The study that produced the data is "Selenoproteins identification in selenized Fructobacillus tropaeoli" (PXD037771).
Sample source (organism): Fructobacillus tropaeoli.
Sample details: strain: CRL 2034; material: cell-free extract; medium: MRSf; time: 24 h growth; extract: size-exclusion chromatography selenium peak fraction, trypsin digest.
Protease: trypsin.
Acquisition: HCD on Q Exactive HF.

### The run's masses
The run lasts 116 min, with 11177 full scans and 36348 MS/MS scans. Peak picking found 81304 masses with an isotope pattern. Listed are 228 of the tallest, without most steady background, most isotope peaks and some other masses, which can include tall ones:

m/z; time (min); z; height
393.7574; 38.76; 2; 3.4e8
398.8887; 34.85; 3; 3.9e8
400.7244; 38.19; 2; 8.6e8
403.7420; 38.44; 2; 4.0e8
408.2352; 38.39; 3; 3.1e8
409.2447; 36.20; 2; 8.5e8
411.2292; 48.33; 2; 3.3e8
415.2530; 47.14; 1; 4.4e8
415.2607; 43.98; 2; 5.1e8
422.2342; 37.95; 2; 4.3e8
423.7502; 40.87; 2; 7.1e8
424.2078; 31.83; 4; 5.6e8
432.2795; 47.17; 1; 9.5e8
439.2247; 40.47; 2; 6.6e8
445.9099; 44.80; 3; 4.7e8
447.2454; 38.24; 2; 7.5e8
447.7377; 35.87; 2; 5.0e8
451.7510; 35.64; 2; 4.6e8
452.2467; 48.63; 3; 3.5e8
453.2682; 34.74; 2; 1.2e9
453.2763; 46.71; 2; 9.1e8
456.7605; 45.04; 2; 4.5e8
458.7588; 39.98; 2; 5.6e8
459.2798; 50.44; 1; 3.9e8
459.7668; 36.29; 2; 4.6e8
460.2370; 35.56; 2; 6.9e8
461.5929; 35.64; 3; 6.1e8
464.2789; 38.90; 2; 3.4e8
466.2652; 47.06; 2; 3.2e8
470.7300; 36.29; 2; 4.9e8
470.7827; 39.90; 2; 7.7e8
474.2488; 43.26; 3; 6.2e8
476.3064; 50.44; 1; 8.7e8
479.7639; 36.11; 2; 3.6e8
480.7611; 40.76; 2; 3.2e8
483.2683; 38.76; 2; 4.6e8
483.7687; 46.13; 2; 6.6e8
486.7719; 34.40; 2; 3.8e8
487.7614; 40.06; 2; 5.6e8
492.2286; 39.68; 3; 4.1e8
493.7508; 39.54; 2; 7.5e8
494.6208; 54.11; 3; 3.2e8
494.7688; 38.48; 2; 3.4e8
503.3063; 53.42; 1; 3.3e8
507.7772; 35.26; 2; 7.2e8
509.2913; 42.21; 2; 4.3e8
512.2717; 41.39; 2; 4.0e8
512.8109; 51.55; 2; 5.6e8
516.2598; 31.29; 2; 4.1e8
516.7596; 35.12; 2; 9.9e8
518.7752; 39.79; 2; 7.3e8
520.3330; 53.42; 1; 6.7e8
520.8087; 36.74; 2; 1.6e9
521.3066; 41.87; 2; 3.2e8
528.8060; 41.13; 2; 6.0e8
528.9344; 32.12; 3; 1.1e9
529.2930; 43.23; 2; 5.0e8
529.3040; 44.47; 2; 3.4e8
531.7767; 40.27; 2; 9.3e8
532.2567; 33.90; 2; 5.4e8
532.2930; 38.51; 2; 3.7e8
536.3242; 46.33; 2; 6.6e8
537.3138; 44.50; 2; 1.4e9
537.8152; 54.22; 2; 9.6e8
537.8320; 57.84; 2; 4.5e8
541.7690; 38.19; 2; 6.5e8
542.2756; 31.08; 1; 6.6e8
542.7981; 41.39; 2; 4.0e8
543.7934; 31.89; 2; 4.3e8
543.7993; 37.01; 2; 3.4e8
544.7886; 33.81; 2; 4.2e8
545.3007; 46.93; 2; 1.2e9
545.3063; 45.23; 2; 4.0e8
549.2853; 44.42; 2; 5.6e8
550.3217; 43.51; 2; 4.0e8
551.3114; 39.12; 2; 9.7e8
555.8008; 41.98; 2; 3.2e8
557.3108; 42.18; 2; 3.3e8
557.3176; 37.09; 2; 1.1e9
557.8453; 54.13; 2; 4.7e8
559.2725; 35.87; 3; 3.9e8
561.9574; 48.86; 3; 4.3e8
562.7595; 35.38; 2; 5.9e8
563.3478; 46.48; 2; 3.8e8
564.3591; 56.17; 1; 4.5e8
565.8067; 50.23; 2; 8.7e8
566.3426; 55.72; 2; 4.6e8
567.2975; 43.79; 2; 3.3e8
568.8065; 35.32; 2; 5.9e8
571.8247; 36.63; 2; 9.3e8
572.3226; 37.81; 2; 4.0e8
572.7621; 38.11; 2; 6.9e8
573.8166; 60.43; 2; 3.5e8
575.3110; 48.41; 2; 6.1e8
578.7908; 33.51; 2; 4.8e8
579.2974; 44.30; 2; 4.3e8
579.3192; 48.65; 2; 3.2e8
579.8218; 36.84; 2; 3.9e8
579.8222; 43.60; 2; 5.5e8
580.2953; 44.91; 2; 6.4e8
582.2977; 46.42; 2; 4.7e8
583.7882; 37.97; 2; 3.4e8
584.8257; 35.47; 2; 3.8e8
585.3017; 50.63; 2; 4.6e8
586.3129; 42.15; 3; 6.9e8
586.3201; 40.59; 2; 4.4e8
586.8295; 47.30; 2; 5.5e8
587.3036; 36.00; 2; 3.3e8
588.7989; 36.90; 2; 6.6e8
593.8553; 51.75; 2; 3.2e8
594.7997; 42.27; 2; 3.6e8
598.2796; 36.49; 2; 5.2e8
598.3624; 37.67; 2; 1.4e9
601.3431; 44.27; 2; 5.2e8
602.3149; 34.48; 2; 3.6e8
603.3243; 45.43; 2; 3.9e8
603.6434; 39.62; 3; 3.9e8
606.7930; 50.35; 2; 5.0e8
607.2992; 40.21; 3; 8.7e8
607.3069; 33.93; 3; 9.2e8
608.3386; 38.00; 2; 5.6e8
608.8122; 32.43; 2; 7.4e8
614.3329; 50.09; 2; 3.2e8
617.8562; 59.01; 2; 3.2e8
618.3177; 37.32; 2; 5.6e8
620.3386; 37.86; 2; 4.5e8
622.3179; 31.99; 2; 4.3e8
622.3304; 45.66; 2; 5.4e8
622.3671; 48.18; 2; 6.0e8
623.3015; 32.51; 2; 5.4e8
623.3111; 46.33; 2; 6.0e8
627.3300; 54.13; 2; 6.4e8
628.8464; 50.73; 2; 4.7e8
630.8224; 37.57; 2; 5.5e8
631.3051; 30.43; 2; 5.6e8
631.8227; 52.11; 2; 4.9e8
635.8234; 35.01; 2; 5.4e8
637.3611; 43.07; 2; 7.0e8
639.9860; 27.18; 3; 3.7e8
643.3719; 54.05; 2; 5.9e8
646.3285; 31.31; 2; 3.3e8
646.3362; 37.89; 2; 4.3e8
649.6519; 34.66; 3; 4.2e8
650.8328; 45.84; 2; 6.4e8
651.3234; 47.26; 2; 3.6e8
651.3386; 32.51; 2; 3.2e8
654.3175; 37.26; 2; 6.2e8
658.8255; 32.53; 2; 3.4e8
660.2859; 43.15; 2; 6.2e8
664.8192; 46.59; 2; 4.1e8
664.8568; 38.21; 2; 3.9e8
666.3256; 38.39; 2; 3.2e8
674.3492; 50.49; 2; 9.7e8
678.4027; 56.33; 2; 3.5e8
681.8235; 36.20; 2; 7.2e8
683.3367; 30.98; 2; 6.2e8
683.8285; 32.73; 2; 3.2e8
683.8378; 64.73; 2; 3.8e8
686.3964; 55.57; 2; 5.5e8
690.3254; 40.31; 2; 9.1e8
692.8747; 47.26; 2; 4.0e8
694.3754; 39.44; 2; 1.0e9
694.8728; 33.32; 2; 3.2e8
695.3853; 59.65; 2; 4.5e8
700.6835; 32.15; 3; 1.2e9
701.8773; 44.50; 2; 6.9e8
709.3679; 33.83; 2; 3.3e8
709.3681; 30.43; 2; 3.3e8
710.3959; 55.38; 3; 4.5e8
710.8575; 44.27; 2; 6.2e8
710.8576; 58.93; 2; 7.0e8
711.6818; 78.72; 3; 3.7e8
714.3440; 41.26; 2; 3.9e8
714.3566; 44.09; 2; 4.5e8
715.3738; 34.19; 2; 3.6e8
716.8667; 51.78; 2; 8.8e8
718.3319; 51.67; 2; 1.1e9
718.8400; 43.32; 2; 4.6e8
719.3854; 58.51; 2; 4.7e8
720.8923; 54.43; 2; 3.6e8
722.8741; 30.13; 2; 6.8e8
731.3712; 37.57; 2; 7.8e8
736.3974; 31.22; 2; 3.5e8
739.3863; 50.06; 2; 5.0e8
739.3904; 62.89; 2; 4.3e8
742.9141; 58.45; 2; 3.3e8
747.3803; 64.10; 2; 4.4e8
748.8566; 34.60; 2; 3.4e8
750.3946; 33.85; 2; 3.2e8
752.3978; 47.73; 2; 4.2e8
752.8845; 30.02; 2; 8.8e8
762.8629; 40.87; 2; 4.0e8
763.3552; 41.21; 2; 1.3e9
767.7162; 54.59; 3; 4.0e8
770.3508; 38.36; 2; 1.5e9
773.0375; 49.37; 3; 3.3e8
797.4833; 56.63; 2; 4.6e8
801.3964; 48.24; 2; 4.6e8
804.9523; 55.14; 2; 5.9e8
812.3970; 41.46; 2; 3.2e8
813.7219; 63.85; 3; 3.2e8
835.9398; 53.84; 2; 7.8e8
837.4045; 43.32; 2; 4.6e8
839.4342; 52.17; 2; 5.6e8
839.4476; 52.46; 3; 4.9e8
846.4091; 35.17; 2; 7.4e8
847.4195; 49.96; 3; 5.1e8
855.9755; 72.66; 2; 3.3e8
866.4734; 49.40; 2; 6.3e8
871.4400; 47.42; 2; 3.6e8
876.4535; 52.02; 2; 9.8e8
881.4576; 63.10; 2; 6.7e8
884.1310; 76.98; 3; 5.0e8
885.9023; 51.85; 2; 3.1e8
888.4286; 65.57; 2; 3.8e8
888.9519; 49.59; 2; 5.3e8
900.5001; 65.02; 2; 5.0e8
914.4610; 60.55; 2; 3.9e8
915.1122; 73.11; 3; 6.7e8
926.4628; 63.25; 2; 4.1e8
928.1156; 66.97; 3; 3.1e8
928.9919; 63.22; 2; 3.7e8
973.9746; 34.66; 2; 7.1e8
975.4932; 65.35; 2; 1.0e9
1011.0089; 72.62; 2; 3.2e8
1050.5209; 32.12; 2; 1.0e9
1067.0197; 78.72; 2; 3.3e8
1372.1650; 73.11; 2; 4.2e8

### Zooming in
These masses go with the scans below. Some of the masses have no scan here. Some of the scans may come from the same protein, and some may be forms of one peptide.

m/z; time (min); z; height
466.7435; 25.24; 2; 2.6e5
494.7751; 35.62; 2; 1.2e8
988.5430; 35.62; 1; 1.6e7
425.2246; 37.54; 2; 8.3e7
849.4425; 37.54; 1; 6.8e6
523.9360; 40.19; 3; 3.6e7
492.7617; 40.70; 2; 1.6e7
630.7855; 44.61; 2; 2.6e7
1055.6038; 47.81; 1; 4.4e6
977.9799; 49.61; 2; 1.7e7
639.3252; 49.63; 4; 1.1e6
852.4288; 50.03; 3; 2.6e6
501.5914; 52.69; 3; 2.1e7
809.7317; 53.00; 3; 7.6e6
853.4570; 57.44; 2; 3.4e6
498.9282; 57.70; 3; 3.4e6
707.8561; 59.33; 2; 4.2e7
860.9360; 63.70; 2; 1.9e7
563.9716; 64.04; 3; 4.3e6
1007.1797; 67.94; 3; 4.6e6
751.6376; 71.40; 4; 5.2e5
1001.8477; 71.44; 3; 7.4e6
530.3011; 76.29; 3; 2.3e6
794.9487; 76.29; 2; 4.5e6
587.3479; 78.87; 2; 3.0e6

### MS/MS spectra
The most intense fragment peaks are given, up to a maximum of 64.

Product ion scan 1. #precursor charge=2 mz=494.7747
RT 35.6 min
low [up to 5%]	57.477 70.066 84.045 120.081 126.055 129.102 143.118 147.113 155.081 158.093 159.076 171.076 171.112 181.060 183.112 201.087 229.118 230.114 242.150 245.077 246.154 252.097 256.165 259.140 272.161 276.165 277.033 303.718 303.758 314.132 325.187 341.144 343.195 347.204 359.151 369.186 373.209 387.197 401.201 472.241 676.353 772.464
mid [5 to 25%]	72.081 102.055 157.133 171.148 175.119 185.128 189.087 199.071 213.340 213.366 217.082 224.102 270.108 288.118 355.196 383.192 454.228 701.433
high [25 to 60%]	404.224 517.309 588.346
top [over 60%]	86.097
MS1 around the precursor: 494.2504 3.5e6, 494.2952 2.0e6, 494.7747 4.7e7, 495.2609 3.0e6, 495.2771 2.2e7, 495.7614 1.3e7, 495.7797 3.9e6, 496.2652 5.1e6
Best candidate: ESALAIGATR
Posterior probability: 0.99
Source protein: Phosphate transport system permease protein (FTRO_0013630, A0A3F3GZA2)
Fragment matches: E-18 immonium at 84.045 | L/I immonium at 86.097 | a1 at 102.055 | int IG-28 at 143.118 | int AL-28 at 157.133 | y1-17 at 158.093 | int SA at 159.076 | int IG at 171.112 | y1 at 175.119 | int AL at 185.128 | a2 at 189.087 | b2-18 at 199.071 | b2 at 217.082 | int GAT at 230.114 | int AIG at 242.150 | int ALA at 256.165 | y2-17 at 259.140 | b3-18 at 270.108 | int SAL at 272.161 | y2 at 276.165 | b3 at 288.118 | int SALA at 343.195 | y3 at 347.204 | a4 at 373.209 | b4-18 at 383.192 | y4-17 at 387.197 | b4 at 401.201 | y4 at 404.224 | b5-18 at 454.228 | b5 at 472.241 | y5 at 517.309 | y6 at 588.346 | y7 at 701.433 | y8 at 772.464

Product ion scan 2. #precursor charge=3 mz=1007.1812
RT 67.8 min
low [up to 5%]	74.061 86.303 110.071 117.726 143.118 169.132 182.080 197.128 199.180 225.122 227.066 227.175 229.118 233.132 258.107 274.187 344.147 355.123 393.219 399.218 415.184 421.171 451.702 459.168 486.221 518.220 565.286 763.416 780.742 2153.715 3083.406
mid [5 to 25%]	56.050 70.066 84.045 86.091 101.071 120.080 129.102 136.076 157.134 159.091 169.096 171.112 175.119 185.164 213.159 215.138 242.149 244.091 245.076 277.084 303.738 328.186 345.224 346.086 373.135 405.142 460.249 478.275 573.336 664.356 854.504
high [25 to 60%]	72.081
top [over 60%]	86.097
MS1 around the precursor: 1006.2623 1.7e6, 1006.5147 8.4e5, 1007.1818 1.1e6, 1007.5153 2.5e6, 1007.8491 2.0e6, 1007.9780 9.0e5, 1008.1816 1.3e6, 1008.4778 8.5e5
Best candidate: AIWHGVVGAEM[+15.9949]IQDELGIDDPAILDAVR
Posterior probability: 0.90
Source protein: bis(5'-nucleosyl)-tetraphosphatase (symmetrical) (FTRO_0060270, A0A3F3H090)
Fragment matches: P immonium at 70.066 | V immonium at 72.081 | E-18 immonium at 84.045 | L/I immonium at 86.097 | Q immonium at 101.071 | H immonium at 110.071 | int LG-28 at 143.118 | a2 at 157.134 | W immonium at 159.091 | int PA at 169.096 | int LG at 171.112 | y1 at 175.119 | int IL-28 at 199.180 | int DE-18 at 227.066 | int IL at 227.175 | int ID at 229.118 | int IQ at 242.149 | int QD at 244.091 | int DE at 245.076 | int GAE at 258.107 | y2 at 274.187 | int EM[+15.9949] at 277.084 | int IDD at 344.147 | y3 at 345.224 | int QDE-18 at 355.123 | int QDE at 373.135 | int GAEM[+15.9949] at 405.142 | int DELG at 415.184 | y4 at 460.249 | int IQDE at 486.221 | b5 at 565.286 | y5 at 573.336 | b6 at 664.356 | b7 at 763.416 | y8 at 854.504

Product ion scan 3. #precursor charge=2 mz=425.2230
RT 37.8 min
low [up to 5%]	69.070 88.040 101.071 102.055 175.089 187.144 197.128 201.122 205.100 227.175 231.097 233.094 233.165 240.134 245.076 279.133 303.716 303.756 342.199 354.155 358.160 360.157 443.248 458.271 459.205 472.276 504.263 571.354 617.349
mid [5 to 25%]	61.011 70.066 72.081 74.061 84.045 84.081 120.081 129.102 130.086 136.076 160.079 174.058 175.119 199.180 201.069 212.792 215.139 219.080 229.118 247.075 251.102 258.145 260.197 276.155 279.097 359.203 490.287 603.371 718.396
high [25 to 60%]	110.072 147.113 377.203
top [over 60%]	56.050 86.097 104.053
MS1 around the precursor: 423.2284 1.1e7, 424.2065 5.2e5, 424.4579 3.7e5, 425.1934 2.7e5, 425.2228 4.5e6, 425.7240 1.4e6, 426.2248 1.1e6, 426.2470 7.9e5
Best candidate: MDLITEK
Posterior probability: 0.99
Source protein: Phosphate transport system permease protein (FTRO_0013630, A0A3F3GZA2)
Fragment matches: T immonium at 74.061 | E-18 immonium at 84.045 | K-17 immonium at 84.081 | L/I immonium at 86.097 | D immonium at 88.040 | E immonium at 102.055 | M immonium at 104.053 | y1-18 at 129.102 | y1-17 at 130.086 | y1 at 147.113 | int IT-28 at 187.144 | int IT-18 at 197.128 | int LI-28 at 199.180 | int DL-28 at 201.122 | int IT at 215.139 | a2 at 219.080 | int LI at 227.175 | int DL at 229.118 | int TE at 231.097 | b2 at 247.075 | y2-18 at 258.145 | y2 at 276.155 | b3 at 360.157 | y3 at 377.203 | int DLIT at 443.248 | y4-18 at 472.276 | y4 at 490.287 | y5 at 603.371 | y6 at 718.396

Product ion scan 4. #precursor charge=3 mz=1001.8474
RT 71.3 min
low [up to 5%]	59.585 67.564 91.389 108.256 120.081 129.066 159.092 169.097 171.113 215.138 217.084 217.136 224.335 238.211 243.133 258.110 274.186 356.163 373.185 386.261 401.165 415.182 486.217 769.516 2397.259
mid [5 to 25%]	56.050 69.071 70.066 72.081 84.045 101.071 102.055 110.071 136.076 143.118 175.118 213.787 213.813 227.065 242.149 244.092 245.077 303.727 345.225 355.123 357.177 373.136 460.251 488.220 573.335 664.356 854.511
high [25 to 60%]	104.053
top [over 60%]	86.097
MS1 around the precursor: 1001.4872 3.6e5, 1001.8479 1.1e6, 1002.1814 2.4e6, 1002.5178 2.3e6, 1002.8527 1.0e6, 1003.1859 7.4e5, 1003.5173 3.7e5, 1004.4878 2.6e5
Compared with scan 2, this peptide measures about 16.00 Da lighter. Recurring here: scan 2's b6, y1, y2, y3, y4, y5 and y8.
Best candidate: AIWHGVVGAEMIQDELGIDDPAILDAVR
Posterior probability: 0.90
Source protein: bis(5'-nucleosyl)-tetraphosphatase (symmetrical) (FTRO_0060270, A0A3F3H090)
Fragment matches: P immonium at 70.066 | V immonium at 72.081 | E-18 immonium at 84.045 | L/I immonium at 86.097 | Q immonium at 101.071 | E immonium at 102.055 | M immonium at 104.053 | H immonium at 110.071 | int GA at 129.066 | int LG-28 at 143.118 | W immonium at 159.092 | int PA at 169.097 | int LG at 171.113 | y1 at 175.118 | int EL-28 at 215.138 | int DE-18 at 227.065 | int IQ at 242.149 | int EL at 243.133 | int QD at 244.092 | int DE at 245.077 | int GAE at 258.110 | y2 at 274.186 | y3 at 345.225 | int QDE-18 at 355.123 | int IQD at 357.177 | int QDE at 373.136 | int GIDD at 401.165 | int DELG at 415.182 | y4 at 460.251 | int IQDE at 486.217 | int MIQD at 488.220 | y5 at 573.335 | b6 at 664.356 | y8 at 854.511

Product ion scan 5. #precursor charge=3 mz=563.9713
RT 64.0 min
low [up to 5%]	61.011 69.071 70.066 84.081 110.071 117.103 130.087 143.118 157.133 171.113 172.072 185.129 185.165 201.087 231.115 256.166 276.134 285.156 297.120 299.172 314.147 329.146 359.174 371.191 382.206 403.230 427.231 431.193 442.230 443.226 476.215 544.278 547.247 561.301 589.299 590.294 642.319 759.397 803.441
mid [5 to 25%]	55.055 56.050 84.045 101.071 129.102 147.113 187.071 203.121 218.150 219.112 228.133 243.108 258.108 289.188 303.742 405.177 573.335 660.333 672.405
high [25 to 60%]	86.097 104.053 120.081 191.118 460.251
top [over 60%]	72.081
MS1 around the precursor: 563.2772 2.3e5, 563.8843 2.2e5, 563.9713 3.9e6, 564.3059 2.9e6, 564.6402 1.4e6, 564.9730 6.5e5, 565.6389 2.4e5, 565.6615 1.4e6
Best candidate: AFGEALAVQMVIGNAAK
Posterior probability: 0.99
Source protein: Phosphate transport system permease protein (FTRO_0013630, A0A3F3GZA2)
Fragment matches: V immonium at 72.081 | E-18 immonium at 84.045 | K-17 immonium at 84.081 | L/I immonium at 86.097 | Q immonium at 101.071 | M immonium at 104.053 | F immonium at 120.081 | y1-18 at 129.102 | y1-17 at 130.087 | int AV-28 at 143.118 | y1 at 147.113 | int AL-28 at 157.133 | int AV at 171.113 | int GN at 172.072 | int AL at 185.129 | int GE at 187.071 | a2 at 191.118 | int EA at 201.087 | int MV-28 at 203.121 | y2 at 218.150 | b2 at 219.112 | int VQ at 228.133 | int MV at 231.115 | int GNA at 243.108 | int ALA at 256.166 | int GEA at 258.108 | b3 at 276.134 | int IGN at 285.156 | y3 at 289.188 | int AVQ at 299.172 | int GNAA at 314.147 | int VQM at 359.174 | int GEAL at 371.191 | y4 at 403.230 | b4 at 405.177 | y5-17 at 443.226 | y5 at 460.251 | b5 at 476.215 | a6 at 561.301 | y6 at 573.335 | b6 at 589.299 | b7-18 at 642.319 | b7 at 660.333 | y7 at 672.405 | b8 at 759.397 | y8 at 803.441

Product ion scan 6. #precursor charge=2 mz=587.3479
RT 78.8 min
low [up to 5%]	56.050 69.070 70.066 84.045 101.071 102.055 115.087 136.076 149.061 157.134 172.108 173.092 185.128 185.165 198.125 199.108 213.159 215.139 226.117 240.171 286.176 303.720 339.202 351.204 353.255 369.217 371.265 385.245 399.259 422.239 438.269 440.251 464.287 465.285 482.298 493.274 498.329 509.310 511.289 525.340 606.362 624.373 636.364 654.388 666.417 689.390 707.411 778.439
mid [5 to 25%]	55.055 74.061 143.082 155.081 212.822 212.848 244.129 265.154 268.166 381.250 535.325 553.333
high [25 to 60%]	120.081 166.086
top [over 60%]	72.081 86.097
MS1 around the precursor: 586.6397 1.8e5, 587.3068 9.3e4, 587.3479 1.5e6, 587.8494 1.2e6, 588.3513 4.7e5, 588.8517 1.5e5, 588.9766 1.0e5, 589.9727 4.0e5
Best candidate: AATPGILTAIVF
Posterior probability: 0.99
Source protein: Phosphate transport system permease protein (FTRO_0013630, A0A3F3GZA2)
Fragment matches: P immonium at 70.066 | V immonium at 72.081 | T immonium at 74.061 | L/I immonium at 86.097 | a2 at 115.087 | F immonium at 120.081 | b2 at 143.082 | int PG at 155.081 | int AI-28 at 157.134 | y1 at 166.086 | int AT at 173.092 | int AI at 185.128 | int IV-28 at 185.165 | int TP at 199.108 | int IV at 213.159 | int LT at 215.139 | b3-18 at 226.117 | b3 at 244.129 | y2 at 265.154 | int PGI at 268.166 | int LTA at 286.176 | int PGIL at 381.250 | int GILT at 385.245 | int ILTA at 399.259 | int PGILT at 482.298 | b6-18 at 493.274 | b6 at 511.289 | int PGILTA at 553.333 | b7-18 at 606.362 | b7 at 624.373 | b8-18 at 707.411 | b9-18 at 778.439

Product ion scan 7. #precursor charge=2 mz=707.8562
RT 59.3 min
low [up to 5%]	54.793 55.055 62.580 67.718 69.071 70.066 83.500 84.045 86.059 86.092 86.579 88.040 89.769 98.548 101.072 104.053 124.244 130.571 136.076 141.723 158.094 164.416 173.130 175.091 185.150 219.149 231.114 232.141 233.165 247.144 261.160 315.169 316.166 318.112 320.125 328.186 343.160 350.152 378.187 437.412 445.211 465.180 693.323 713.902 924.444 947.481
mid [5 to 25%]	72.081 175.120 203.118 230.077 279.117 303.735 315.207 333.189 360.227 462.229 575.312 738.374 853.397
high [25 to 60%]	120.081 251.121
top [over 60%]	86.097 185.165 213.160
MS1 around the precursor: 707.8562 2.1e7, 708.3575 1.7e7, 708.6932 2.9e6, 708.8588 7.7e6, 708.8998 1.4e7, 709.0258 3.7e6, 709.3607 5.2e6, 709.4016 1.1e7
Best candidate: IVFMADYLETGR
Posterior probability: 0.99
Source protein: bis(5'-nucleosyl)-tetraphosphatase (symmetrical) (FTRO_0060270, A0A3F3H090)
Fragment matches: V immonium at 72.081 | E-18 immonium at 84.045 | L/I immonium at 86.097 | D immonium at 88.040 | M immonium at 104.053 | F immonium at 120.081 | Y immonium at 136.076 | y1-17 at 158.094 | y1 at 175.120 | a2 at 185.165 | b2 at 213.160 | int VF-28 at 219.149 | y2 at 232.141 | int VF at 247.144 | int FM-28 at 251.121 | int FM at 279.117 | y3-17 at 316.166 | int MAD at 318.112 | y3 at 333.189 | int FMA at 350.152 | b3 at 360.227 | int VFM at 378.187 | y4-17 at 445.211 | y4 at 462.229 | int FMAD at 465.180 | y5 at 575.312 | y6 at 738.374 | y7 at 853.397 | y8 at 924.444

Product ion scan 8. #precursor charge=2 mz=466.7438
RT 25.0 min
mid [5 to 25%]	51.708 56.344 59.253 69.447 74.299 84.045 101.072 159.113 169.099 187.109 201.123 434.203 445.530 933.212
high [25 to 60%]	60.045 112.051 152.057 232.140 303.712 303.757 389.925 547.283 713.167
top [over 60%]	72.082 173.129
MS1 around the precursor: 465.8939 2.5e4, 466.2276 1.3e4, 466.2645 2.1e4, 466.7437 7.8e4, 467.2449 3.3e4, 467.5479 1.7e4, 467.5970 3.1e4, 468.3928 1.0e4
Best candidate: VSAQLSDGR
Posterior probability: 0.99
Source protein: bis(5'-nucleosyl)-tetraphosphatase (symmetrical) (FTRO_0060270, A0A3F3H090)
Fragment matches: S immonium at 60.045 | V immonium at 72.082 | Q-17 immonium at 84.045 | Q immonium at 101.072 | a2 at 159.113 | b2-18 at 169.099 | b2 at 187.109 | y2 at 232.140 | y4 at 434.203 | y5 at 547.283

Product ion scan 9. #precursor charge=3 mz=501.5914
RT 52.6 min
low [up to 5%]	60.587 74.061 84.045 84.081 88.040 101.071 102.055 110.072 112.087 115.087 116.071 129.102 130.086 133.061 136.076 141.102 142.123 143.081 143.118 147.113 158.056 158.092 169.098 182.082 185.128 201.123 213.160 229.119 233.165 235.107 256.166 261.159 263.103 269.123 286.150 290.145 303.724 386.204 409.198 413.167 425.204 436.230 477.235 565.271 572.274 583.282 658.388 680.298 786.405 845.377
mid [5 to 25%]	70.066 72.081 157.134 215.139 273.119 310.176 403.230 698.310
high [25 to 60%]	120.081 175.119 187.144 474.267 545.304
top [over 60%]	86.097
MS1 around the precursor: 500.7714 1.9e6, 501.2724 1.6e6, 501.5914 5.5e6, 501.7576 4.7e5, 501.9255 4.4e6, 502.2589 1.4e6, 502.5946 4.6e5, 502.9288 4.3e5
Best candidate: ERPAEDFLAAIDR
Posterior probability: 0.99
Source protein: bis(5'-nucleosyl)-tetraphosphatase (symmetrical) (FTRO_0060270, A0A3F3H090)
Fragment matches: P immonium at 70.066 | E-18 immonium at 84.045 | L/I immonium at 86.097 | D immonium at 88.040 | a1 at 102.055 | R-17 immonium at 112.087 | int AA-28 at 115.087 | F immonium at 120.081 | int PA-28 at 141.102 | int AA at 143.081 | int LA-28 at 157.134 | y1-17 at 158.092 | int PA at 169.098 | y1 at 175.119 | int LA at 185.128 | int ID-28 at 201.123 | int ID at 229.119 | int FL-28 at 233.165 | int DF-28 at 235.107 | int LAA at 256.166 | int FL at 261.159 | int DF at 263.103 | b2-17 at 269.123 | y2-17 at 273.119 | b2 at 286.150 | y2 at 290.145 | y3-17 at 386.204 | y3 at 403.230 | int PAED at 413.167 | b4-18 at 436.230 | y4 at 474.267 | y5 at 545.304 | b5-18 at 565.271 | b5 at 583.282 | y6 at 658.388 | b6-18 at 680.298 | b6 at 698.310 | b7 at 845.377

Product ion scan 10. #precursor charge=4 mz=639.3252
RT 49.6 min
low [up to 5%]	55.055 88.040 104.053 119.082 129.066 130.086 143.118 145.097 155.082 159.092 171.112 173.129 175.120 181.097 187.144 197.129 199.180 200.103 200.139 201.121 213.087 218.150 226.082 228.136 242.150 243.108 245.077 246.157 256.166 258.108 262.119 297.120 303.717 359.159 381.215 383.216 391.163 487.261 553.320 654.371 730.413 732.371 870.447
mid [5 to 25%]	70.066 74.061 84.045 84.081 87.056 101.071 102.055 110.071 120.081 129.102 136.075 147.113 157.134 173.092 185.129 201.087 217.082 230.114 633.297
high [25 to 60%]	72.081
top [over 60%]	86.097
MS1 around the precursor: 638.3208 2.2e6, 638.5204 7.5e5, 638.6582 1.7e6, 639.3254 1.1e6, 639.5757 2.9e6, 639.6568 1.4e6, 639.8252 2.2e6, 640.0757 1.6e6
Best candidate: KLAQENGVDENQAALAGLVHDYAK
Posterior probability: 0.90
Source protein: bis(5'-nucleosyl)-tetraphosphatase (symmetrical) (FTRO_0060270, A0A3F3H090)
Fragment matches: V immonium at 72.081 | y1^2+ at 74.061 | E-18 immonium at 84.045 | K-17 immonium at 84.081 | L/I immonium at 86.097 | N immonium at 87.056 | D immonium at 88.040 | Q immonium at 101.071 | E immonium at 102.055 | H immonium at 110.071 | int AG at 129.066 | y1-18 at 129.102 | y1-17 at 130.086 | Y immonium at 136.075 | int GL-28 at 143.118 | y1 at 147.113 | int LA-28 at 157.134 | int GL at 171.112 | int LA at 185.129 | int AQ at 200.103 | y2-18 at 200.139 | y2-17 at 201.121 | int DE-28 at 217.082 | y2 at 218.150 | int QE-28 at 230.114 | int LAG at 242.150 | int NQ at 243.108 | int DE at 245.077 | int AAL at 256.166 | int QE at 258.108 | y3 at 381.215 | y9^2+ at 487.261 | y5 at 633.297 | y6 at 732.371

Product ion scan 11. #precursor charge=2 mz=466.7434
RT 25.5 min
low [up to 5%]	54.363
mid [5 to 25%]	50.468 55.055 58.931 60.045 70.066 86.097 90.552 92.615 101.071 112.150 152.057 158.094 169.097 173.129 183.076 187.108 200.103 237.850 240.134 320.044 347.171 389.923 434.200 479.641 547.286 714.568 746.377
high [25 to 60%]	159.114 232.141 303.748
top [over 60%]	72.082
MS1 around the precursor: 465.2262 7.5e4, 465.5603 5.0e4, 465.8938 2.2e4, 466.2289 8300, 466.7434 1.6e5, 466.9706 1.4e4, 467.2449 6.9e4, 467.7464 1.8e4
The same precursor as scan 8 and at about the same time. Recurring here: scan 8's b2, y2, y4 and y5.
Best candidate: VSAQLSDGR
Posterior probability: 0.99
Source protein: bis(5'-nucleosyl)-tetraphosphatase (symmetrical) (FTRO_0060270, A0A3F3H090)
Fragment matches: S immonium at 60.045 | V immonium at 72.082 | L/I immonium at 86.097 | Q immonium at 101.071 | y1-17 at 158.094 | a2 at 159.114 | b2-18 at 169.097 | b2 at 187.108 | int AQ at 200.103 | y2 at 232.141 | b3-18 at 240.134 | y3 at 347.171 | y4 at 434.200 | y5 at 547.286 | y7 at 746.377

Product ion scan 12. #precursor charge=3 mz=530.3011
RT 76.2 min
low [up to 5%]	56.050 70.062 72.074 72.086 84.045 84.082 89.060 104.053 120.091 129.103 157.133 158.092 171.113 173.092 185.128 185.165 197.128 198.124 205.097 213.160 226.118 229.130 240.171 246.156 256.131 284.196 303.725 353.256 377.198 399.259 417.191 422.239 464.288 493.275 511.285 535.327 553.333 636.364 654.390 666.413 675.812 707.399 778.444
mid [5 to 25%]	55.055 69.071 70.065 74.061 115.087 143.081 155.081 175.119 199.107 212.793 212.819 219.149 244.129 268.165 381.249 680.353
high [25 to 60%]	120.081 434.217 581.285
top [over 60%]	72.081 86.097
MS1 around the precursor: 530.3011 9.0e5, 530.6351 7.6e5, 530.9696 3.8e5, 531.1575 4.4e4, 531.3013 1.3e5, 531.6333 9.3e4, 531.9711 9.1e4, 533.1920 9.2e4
Against scan 6, the neutral mass is about 415.20 Da heavier. The peaks in common include scan 6's b2, b3 and b6. Moved by the same mass: that scan's y1 to 581.285 (y5 here), y2 to 680.353 (y6 here).
Best candidate: AATPGILTAIVFGMAR
Posterior probability: 0.99
Source protein: Phosphate transport system permease protein (FTRO_0013630, A0A3F3GZA2)
Fragment matches: P immonium at 70.065 | V immonium at 72.081 | T immonium at 74.061 | L/I immonium at 86.097 | M immonium at 104.053 | a2 at 115.087 | F immonium at 120.081 | b2 at 143.081 | int PG at 155.081 | int AI-28 at 157.133 | y1-17 at 158.092 | int GI at 171.113 | int AT at 173.092 | y1 at 175.119 | int AI at 185.128 | int IV-28 at 185.165 | int TP at 199.107 | int FG at 205.097 | int IV at 213.160 | b3-18 at 226.118 | y2-17 at 229.130 | b3 at 244.129 | y2 at 246.156 | int TPG at 256.131 | int PGI at 268.165 | int GIL at 284.196 | y3 at 377.198 | int PGIL at 381.249 | int ILTA at 399.259 | y4-17 at 417.191 | y4 at 434.217 | b6-18 at 493.275 | b6 at 511.285 | int PGILTA at 553.333 | y5 at 581.285 | y6 at 680.353 | b9-18 at 778.444

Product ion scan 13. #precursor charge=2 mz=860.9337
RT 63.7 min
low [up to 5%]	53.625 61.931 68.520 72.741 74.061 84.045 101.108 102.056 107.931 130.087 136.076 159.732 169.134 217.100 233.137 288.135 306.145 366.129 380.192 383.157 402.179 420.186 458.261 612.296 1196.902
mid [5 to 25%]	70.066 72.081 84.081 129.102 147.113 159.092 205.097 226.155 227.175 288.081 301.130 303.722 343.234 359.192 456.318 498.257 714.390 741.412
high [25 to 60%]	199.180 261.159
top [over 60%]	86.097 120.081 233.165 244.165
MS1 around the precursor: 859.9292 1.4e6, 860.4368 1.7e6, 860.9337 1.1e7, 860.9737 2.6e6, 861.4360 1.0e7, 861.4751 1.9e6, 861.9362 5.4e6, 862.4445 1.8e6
Best candidate: FLFGTNWNPSVVDPK
Posterior probability: 0.90
Source protein: Phosphate transport system permease protein (FTRO_0013630, A0A3F3GZA2)
Fragment matches: P immonium at 70.066 | V immonium at 72.081 | T immonium at 74.061 | K-17 immonium at 84.081 | L/I immonium at 86.097 | K immonium at 101.108 | F immonium at 120.081 | y1-18 at 129.102 | y1-17 at 130.087 | y1 at 147.113 | W immonium at 159.092 | int FG at 205.097 | y2-18 at 226.155 | a2 at 233.165 | y2 at 244.165 | b2 at 261.159 | int FGT-18 at 288.135 | int NW at 301.130 | int FGT at 306.145 | y3 at 359.192 | int TNW at 402.179 | int FGTN at 420.186 | y4 at 458.261 | int PSVVD at 498.257 | y7 at 741.412

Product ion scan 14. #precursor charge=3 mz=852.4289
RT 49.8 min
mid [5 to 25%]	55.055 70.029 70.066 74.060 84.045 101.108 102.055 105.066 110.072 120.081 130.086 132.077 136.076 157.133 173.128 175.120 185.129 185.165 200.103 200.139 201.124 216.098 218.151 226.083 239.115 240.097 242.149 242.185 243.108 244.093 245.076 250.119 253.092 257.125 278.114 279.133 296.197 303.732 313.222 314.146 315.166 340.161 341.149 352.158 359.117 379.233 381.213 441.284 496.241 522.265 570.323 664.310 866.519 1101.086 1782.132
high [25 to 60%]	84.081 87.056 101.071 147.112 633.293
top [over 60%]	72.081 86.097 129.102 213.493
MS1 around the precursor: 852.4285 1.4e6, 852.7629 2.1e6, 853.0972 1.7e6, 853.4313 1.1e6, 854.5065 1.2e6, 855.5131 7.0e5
Against scan 10, this peptide measures about 0.99 Da heavier. Shared peaks include that scan's y1, y1^2+, y2, y3 and y5.
Best candidate: KLAQEN[+0.9840]GVDENQAALAGLVHDYAK
Posterior probability: 0.65
Close rivals: KLAQENGVDEN[+0.9840]QAALAGLVHDYAK, 0.15; KLAQENGVDENQ[+0.9840]AALAGLVHDYAK, 0.05
Source protein: bis(5'-nucleosyl)-tetraphosphatase (symmetrical) (FTRO_0060270, A0A3F3H090)
Fragment matches for the leading candidate: V immonium at 72.081 | y1^2+ at 74.060 | E-18 immonium at 84.045 | K-17 immonium at 84.081 | L/I immonium at 86.097 | N immonium at 87.056 | Q immonium at 101.071 | a1 at 101.108 | E immonium at 102.055 | H immonium at 110.072 | y1-18 at 129.102 | y1-17 at 130.086 | Y immonium at 136.076 | y1 at 147.112 | y2-18 at 200.139 | y2-17 at 201.124 | y2 at 218.151 | int LAG at 242.149 | b2 at 242.185 | b3-17 at 296.197 | b3 at 313.222 | int NQA at 314.146 | int VHD at 352.158 | int DEN at 359.117 | y3 at 381.213 | b4 at 441.284 | y4 at 496.241 | b5 at 570.323 | y5 at 633.293 | b12^2+ at 664.310

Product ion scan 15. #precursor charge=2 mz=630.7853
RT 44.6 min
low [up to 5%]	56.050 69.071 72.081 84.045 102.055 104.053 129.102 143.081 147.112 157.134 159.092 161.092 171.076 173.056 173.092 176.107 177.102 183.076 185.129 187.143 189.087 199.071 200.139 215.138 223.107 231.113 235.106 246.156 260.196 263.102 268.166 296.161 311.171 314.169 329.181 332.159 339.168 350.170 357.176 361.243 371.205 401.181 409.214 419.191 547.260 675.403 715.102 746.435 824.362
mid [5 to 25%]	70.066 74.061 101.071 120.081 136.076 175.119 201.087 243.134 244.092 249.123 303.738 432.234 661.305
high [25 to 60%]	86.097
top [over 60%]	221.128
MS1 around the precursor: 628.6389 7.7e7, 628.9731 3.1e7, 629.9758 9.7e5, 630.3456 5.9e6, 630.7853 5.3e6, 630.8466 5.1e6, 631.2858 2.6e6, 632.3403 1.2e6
Best candidate: TFTSYNDWAR
Posterior probability: 0.99
Source protein: bis(5'-nucleosyl)-tetraphosphatase (symmetrical) (FTRO_0060270, A0A3F3H090)
Fragment matches: a1 at 74.061 | F immonium at 120.081 | Y immonium at 136.076 | W immonium at 159.092 | int TS-28 at 161.092 | int TS-18 at 171.076 | y1 at 175.119 | int TS at 189.087 | a2 at 221.128 | b2-18 at 231.113 | y2 at 246.156 | b2 at 249.123 | b3-18 at 332.159 | b3 at 350.170 | b4-18 at 419.191 | y3 at 432.234 | y4 at 547.260 | y5 at 661.305 | y6 at 824.362
Likely co-fragmented peptide: EALEAAGASVTLK, charge 2, m/z 630.35; its peaks: y1 at 147.112 | b2 at 201.087 | y2 at 260.196 | b3 at 314.169 | y3 at 361.243 | y7 at 675.403 | y8 at 746.435

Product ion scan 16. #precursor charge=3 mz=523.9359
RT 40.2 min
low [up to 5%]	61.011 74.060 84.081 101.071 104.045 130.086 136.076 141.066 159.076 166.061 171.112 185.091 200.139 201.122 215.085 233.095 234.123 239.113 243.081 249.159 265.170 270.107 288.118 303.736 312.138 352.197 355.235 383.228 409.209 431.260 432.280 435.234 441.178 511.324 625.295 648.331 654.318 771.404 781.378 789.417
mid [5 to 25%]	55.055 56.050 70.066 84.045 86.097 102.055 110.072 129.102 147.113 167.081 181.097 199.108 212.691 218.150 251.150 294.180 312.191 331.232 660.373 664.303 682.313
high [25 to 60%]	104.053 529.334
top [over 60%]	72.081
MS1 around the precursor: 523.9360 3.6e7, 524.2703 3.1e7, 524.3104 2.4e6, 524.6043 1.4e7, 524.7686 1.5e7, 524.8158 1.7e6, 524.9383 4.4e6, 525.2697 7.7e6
Best candidate: LHTTGDGVEMPTLAK
Posterior probability: 0.99
Source protein: bis(5'-nucleosyl)-tetraphosphatase (symmetrical) (FTRO_0060270, A0A3F3H090)
Fragment matches: P immonium at 70.066 | V immonium at 72.081 | y1^2+ at 74.060 | E-18 immonium at 84.045 | K-17 immonium at 84.081 | L/I immonium at 86.097 | E immonium at 102.055 | M immonium at 104.053 | H immonium at 110.072 | y1-18 at 129.102 | y1-17 at 130.086 | int TG-18 at 141.066 | y1 at 147.113 | int TG at 159.076 | int PT-28 at 171.112 | int PT-18 at 181.097 | int PT at 199.108 | y2-18 at 200.139 | y2-17 at 201.122 | y2 at 218.150 | int HT at 239.113 | b2 at 251.150 | y5^2+ at 265.170 | int PTL-18 at 294.180 | int PTL at 312.191 | y3 at 331.232 | b3 at 352.197 | int PTLA at 383.228 | y4 at 432.280 | b4-18 at 435.234 | y5-18 at 511.324 | y5 at 529.334 | b6 at 625.295 | a7 at 654.318 | y6 at 660.373 | b7-18 at 664.303 | b7 at 682.313 | y7-18 at 771.404 | b8 at 781.378 | y7 at 789.417

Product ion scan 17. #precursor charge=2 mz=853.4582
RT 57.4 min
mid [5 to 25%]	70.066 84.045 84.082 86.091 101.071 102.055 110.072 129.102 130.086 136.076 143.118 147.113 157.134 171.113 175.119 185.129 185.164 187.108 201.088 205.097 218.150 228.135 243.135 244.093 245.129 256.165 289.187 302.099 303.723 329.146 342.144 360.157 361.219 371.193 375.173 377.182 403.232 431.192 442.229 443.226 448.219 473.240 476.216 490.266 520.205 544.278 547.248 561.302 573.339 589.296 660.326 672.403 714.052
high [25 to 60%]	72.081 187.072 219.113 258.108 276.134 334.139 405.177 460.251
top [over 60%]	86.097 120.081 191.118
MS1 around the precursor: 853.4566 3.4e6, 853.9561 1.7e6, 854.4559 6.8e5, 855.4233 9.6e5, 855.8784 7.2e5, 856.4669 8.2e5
Compared with scan 5, this peptide measures about 16.01 Da heavier. Shared peaks include scan 5's b6, y1, y2, y3, y4, y5, y6 and y7.
Best candidate: AFGEALAVQM[+15.9949]VIGNAAK
Posterior probability: 0.90
Source protein: Phosphate transport system permease protein (FTRO_0013630, A0A3F3GZA2)
Fragment matches: V immonium at 72.081 | E-18 immonium at 84.045 | K-17 immonium at 84.082 | L/I immonium at 86.097 | Q immonium at 101.071 | E immonium at 102.055 | F immonium at 120.081 | y1-18 at 129.102 | y1-17 at 130.086 | int AV-28 at 143.118 | y1 at 147.113 | int AL-28 at 157.134 | int AV at 171.113 | int AL at 185.129 | int GE at 187.072 | a2 at 191.118 | int EA at 201.088 | int FG at 205.097 | y2 at 218.150 | b2 at 219.113 | int VQ at 228.135 | int ALA at 256.165 | int GEA at 258.108 | b3 at 276.134 | y3 at 289.187 | int FGE at 334.139 | int GEAL at 371.193 | int VQM[+15.9949] at 375.173 | a4 at 377.182 | y4 at 403.232 | b4 at 405.177 | y5-17 at 443.226 | a5 at 448.219 | y5 at 460.251 | b5 at 476.216 | a6 at 561.302 | y6 at 573.339 | b6 at 589.296 | y7 at 672.403

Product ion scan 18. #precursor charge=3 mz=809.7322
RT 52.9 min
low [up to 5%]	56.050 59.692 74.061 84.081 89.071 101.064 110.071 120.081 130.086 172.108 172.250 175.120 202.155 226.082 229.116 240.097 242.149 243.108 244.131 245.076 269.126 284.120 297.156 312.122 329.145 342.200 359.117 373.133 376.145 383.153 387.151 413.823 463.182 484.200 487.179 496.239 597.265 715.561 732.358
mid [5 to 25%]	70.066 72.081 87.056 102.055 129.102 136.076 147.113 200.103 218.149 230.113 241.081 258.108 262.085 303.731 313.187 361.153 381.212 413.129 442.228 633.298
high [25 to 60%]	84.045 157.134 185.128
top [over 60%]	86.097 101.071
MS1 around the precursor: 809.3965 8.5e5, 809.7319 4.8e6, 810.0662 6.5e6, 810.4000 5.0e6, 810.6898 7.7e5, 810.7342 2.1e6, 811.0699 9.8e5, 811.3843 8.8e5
Relative to scan 10, the neutral mass is about 127.10 Da lighter. Recurring here: that scan's y1, y1^2+, y2, y3 and y5.
Best candidate: LAQEN[+0.9840]GVDENQAALAGLVHDYAK
Posterior probability: 0.65
Close rivals: LAQENGVDEN[+0.9840]QAALAGLVHDYAK, 0.15; LAQENGVDENQ[+0.9840]AALAGLVHDYAK, 0.05
Source protein: bis(5'-nucleosyl)-tetraphosphatase (symmetrical) (FTRO_0060270, A0A3F3H090)
Fragment matches for the leading candidate: V immonium at 72.081 | y1^2+ at 74.061 | E-18 immonium at 84.045 | K-17 immonium at 84.081 | L/I immonium at 86.097 | N immonium at 87.056 | y2-17^2+ at 101.064 | Q immonium at 101.071 | E immonium at 102.055 | H immonium at 110.071 | y1-18 at 129.102 | y1-17 at 130.086 | Y immonium at 136.076 | y1 at 147.113 | a2 at 157.134 | int AQ-28 at 172.108 | b2 at 185.128 | int AQ at 200.103 | y2 at 218.149 | int QE-28 at 230.113 | int QE-18 at 240.097 | int LAG at 242.149 | int NQ at 243.108 | int EN[+0.9840] at 245.076 | int QE at 258.108 | b3 at 313.187 | int AQE at 329.145 | int DEN at 359.117 | int QEN[+0.9840] at 373.133 | y3 at 381.212 | int N[+0.9840]GVD at 387.151 | b4 at 442.228 | int DENQ at 487.179 | y4 at 496.239 | y5 at 633.298

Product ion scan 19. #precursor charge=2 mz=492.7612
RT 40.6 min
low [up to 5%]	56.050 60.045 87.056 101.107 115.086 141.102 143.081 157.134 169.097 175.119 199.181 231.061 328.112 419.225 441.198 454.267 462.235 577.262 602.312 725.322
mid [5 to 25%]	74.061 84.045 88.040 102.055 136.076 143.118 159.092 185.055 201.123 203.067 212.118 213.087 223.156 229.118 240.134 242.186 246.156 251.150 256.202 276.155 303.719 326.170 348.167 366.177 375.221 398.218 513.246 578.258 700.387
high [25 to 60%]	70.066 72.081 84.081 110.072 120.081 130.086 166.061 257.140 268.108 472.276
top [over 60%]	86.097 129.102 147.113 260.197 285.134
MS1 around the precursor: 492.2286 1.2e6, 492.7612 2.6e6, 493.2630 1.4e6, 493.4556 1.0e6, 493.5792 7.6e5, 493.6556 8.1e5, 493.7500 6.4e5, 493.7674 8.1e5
Best candidate: FHLDPDLK
Posterior probability: 0.99
Source protein: bis(5'-nucleosyl)-tetraphosphatase (symmetrical) (FTRO_0060270, A0A3F3H090)
Fragment matches: P immonium at 70.066 | K-17 immonium at 84.081 | L/I immonium at 86.097 | D immonium at 88.040 | K immonium at 101.107 | H immonium at 110.072 | F immonium at 120.081 | y1-18 at 129.102 | y1-17 at 130.086 | y1 at 147.113 | int LD-28 at 201.123 | int DP at 213.087 | int HL-28 at 223.156 | int LD at 229.118 | y2-18 at 242.186 | int HL at 251.150 | a2 at 257.140 | y2 at 260.197 | b2 at 285.134 | int LDP at 326.170 | int DPD at 328.112 | int HLD at 366.177 | y3 at 375.221 | b3 at 398.218 | y7^2+ at 419.225 | int LDPD at 441.198 | y4-18 at 454.267 | y4 at 472.276 | b4 at 513.246 | y6 at 700.387 | b6 at 725.322

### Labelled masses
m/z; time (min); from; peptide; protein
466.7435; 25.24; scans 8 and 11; VSAQLSDGR; bis(5'-nucleosyl)-tetraphosphatase (symmetrical) (A0A3F3H090)
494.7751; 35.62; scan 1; ESALAIGATR; Phosphate transport system permease protein (A0A3F3GZA2)
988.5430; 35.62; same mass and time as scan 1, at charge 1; ESALAIGATR; Phosphate transport system permease protein (A0A3F3GZA2)
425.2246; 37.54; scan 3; MDLITEK; Phosphate transport system permease protein (A0A3F3GZA2)
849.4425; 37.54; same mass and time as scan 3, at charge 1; MDLITEK; Phosphate transport system permease protein (A0A3F3GZA2)
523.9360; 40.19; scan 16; LHTTGDGVEMPTLAK; bis(5'-nucleosyl)-tetraphosphatase (symmetrical) (A0A3F3H090)
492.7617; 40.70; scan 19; FHLDPDLK; bis(5'-nucleosyl)-tetraphosphatase (symmetrical) (A0A3F3H090)
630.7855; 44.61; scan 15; TFTSYNDWAR; bis(5'-nucleosyl)-tetraphosphatase (symmetrical) (A0A3F3H090)
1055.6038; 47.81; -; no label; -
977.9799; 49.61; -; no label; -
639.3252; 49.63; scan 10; KLAQENGVDENQAALAGLVHDYAK; bis(5'-nucleosyl)-tetraphosphatase (symmetrical) (A0A3F3H090)
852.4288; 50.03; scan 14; KLAQEN[+0.9840]GVDENQAALAGLVHDYAK (uncertain); bis(5'-nucleosyl)-tetraphosphatase (symmetrical) (A0A3F3H090)
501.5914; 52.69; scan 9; ERPAEDFLAAIDR; bis(5'-nucleosyl)-tetraphosphatase (symmetrical) (A0A3F3H090)
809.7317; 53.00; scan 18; LAQEN[+0.9840]GVDENQAALAGLVHDYAK (uncertain); bis(5'-nucleosyl)-tetraphosphatase (symmetrical) (A0A3F3H090)
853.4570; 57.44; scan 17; AFGEALAVQM[+15.9949]VIGNAAK; Phosphate transport system permease protein (A0A3F3GZA2)
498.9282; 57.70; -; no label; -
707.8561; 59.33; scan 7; IVFMADYLETGR; bis(5'-nucleosyl)-tetraphosphatase (symmetrical) (A0A3F3H090)
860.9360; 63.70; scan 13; FLFGTNWNPSVVDPK; Phosphate transport system permease protein (A0A3F3GZA2)
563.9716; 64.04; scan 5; AFGEALAVQMVIGNAAK; Phosphate transport system permease protein (A0A3F3GZA2)
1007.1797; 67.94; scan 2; AIWHGVVGAEM[+15.9949]IQDELGIDDPAILDAVR; bis(5'-nucleosyl)-tetraphosphatase (symmetrical) (A0A3F3H090)
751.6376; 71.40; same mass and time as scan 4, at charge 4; AIWHGVVGAEMIQDELGIDDPAILDAVR; bis(5'-nucleosyl)-tetraphosphatase (symmetrical) (A0A3F3H090)
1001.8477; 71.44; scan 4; AIWHGVVGAEMIQDELGIDDPAILDAVR; bis(5'-nucleosyl)-tetraphosphatase (symmetrical) (A0A3F3H090)
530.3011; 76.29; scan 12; AATPGILTAIVFGMAR; Phosphate transport system permease protein (A0A3F3GZA2)
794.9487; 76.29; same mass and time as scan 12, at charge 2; AATPGILTAIVFGMAR; Phosphate transport system permease protein (A0A3F3GZA2)
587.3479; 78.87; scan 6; AATPGILTAIVF; Phosphate transport system permease protein (A0A3F3GZA2)

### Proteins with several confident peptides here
- Scans 1, 3, 5, 6, 12, 13 and 17: 6 peptides of Phosphate transport system permease protein (FTRO_0013630, A0A3F3GZA2). These scans cover residues 1-7, 61-75, 194-203 and 214-246 of its 307 residues.
- Scans 2, 4, 7, 8, 9, 10, 11, 14, 15, 16, 18 and 19: 9 peptides of bis(5'-nucleosyl)-tetraphosphatase (symmetrical) (FTRO_0060270, A0A3F3H090). These scans cover residues 15-23, 36-80, 85-139 and 181-190 of its 194 residues.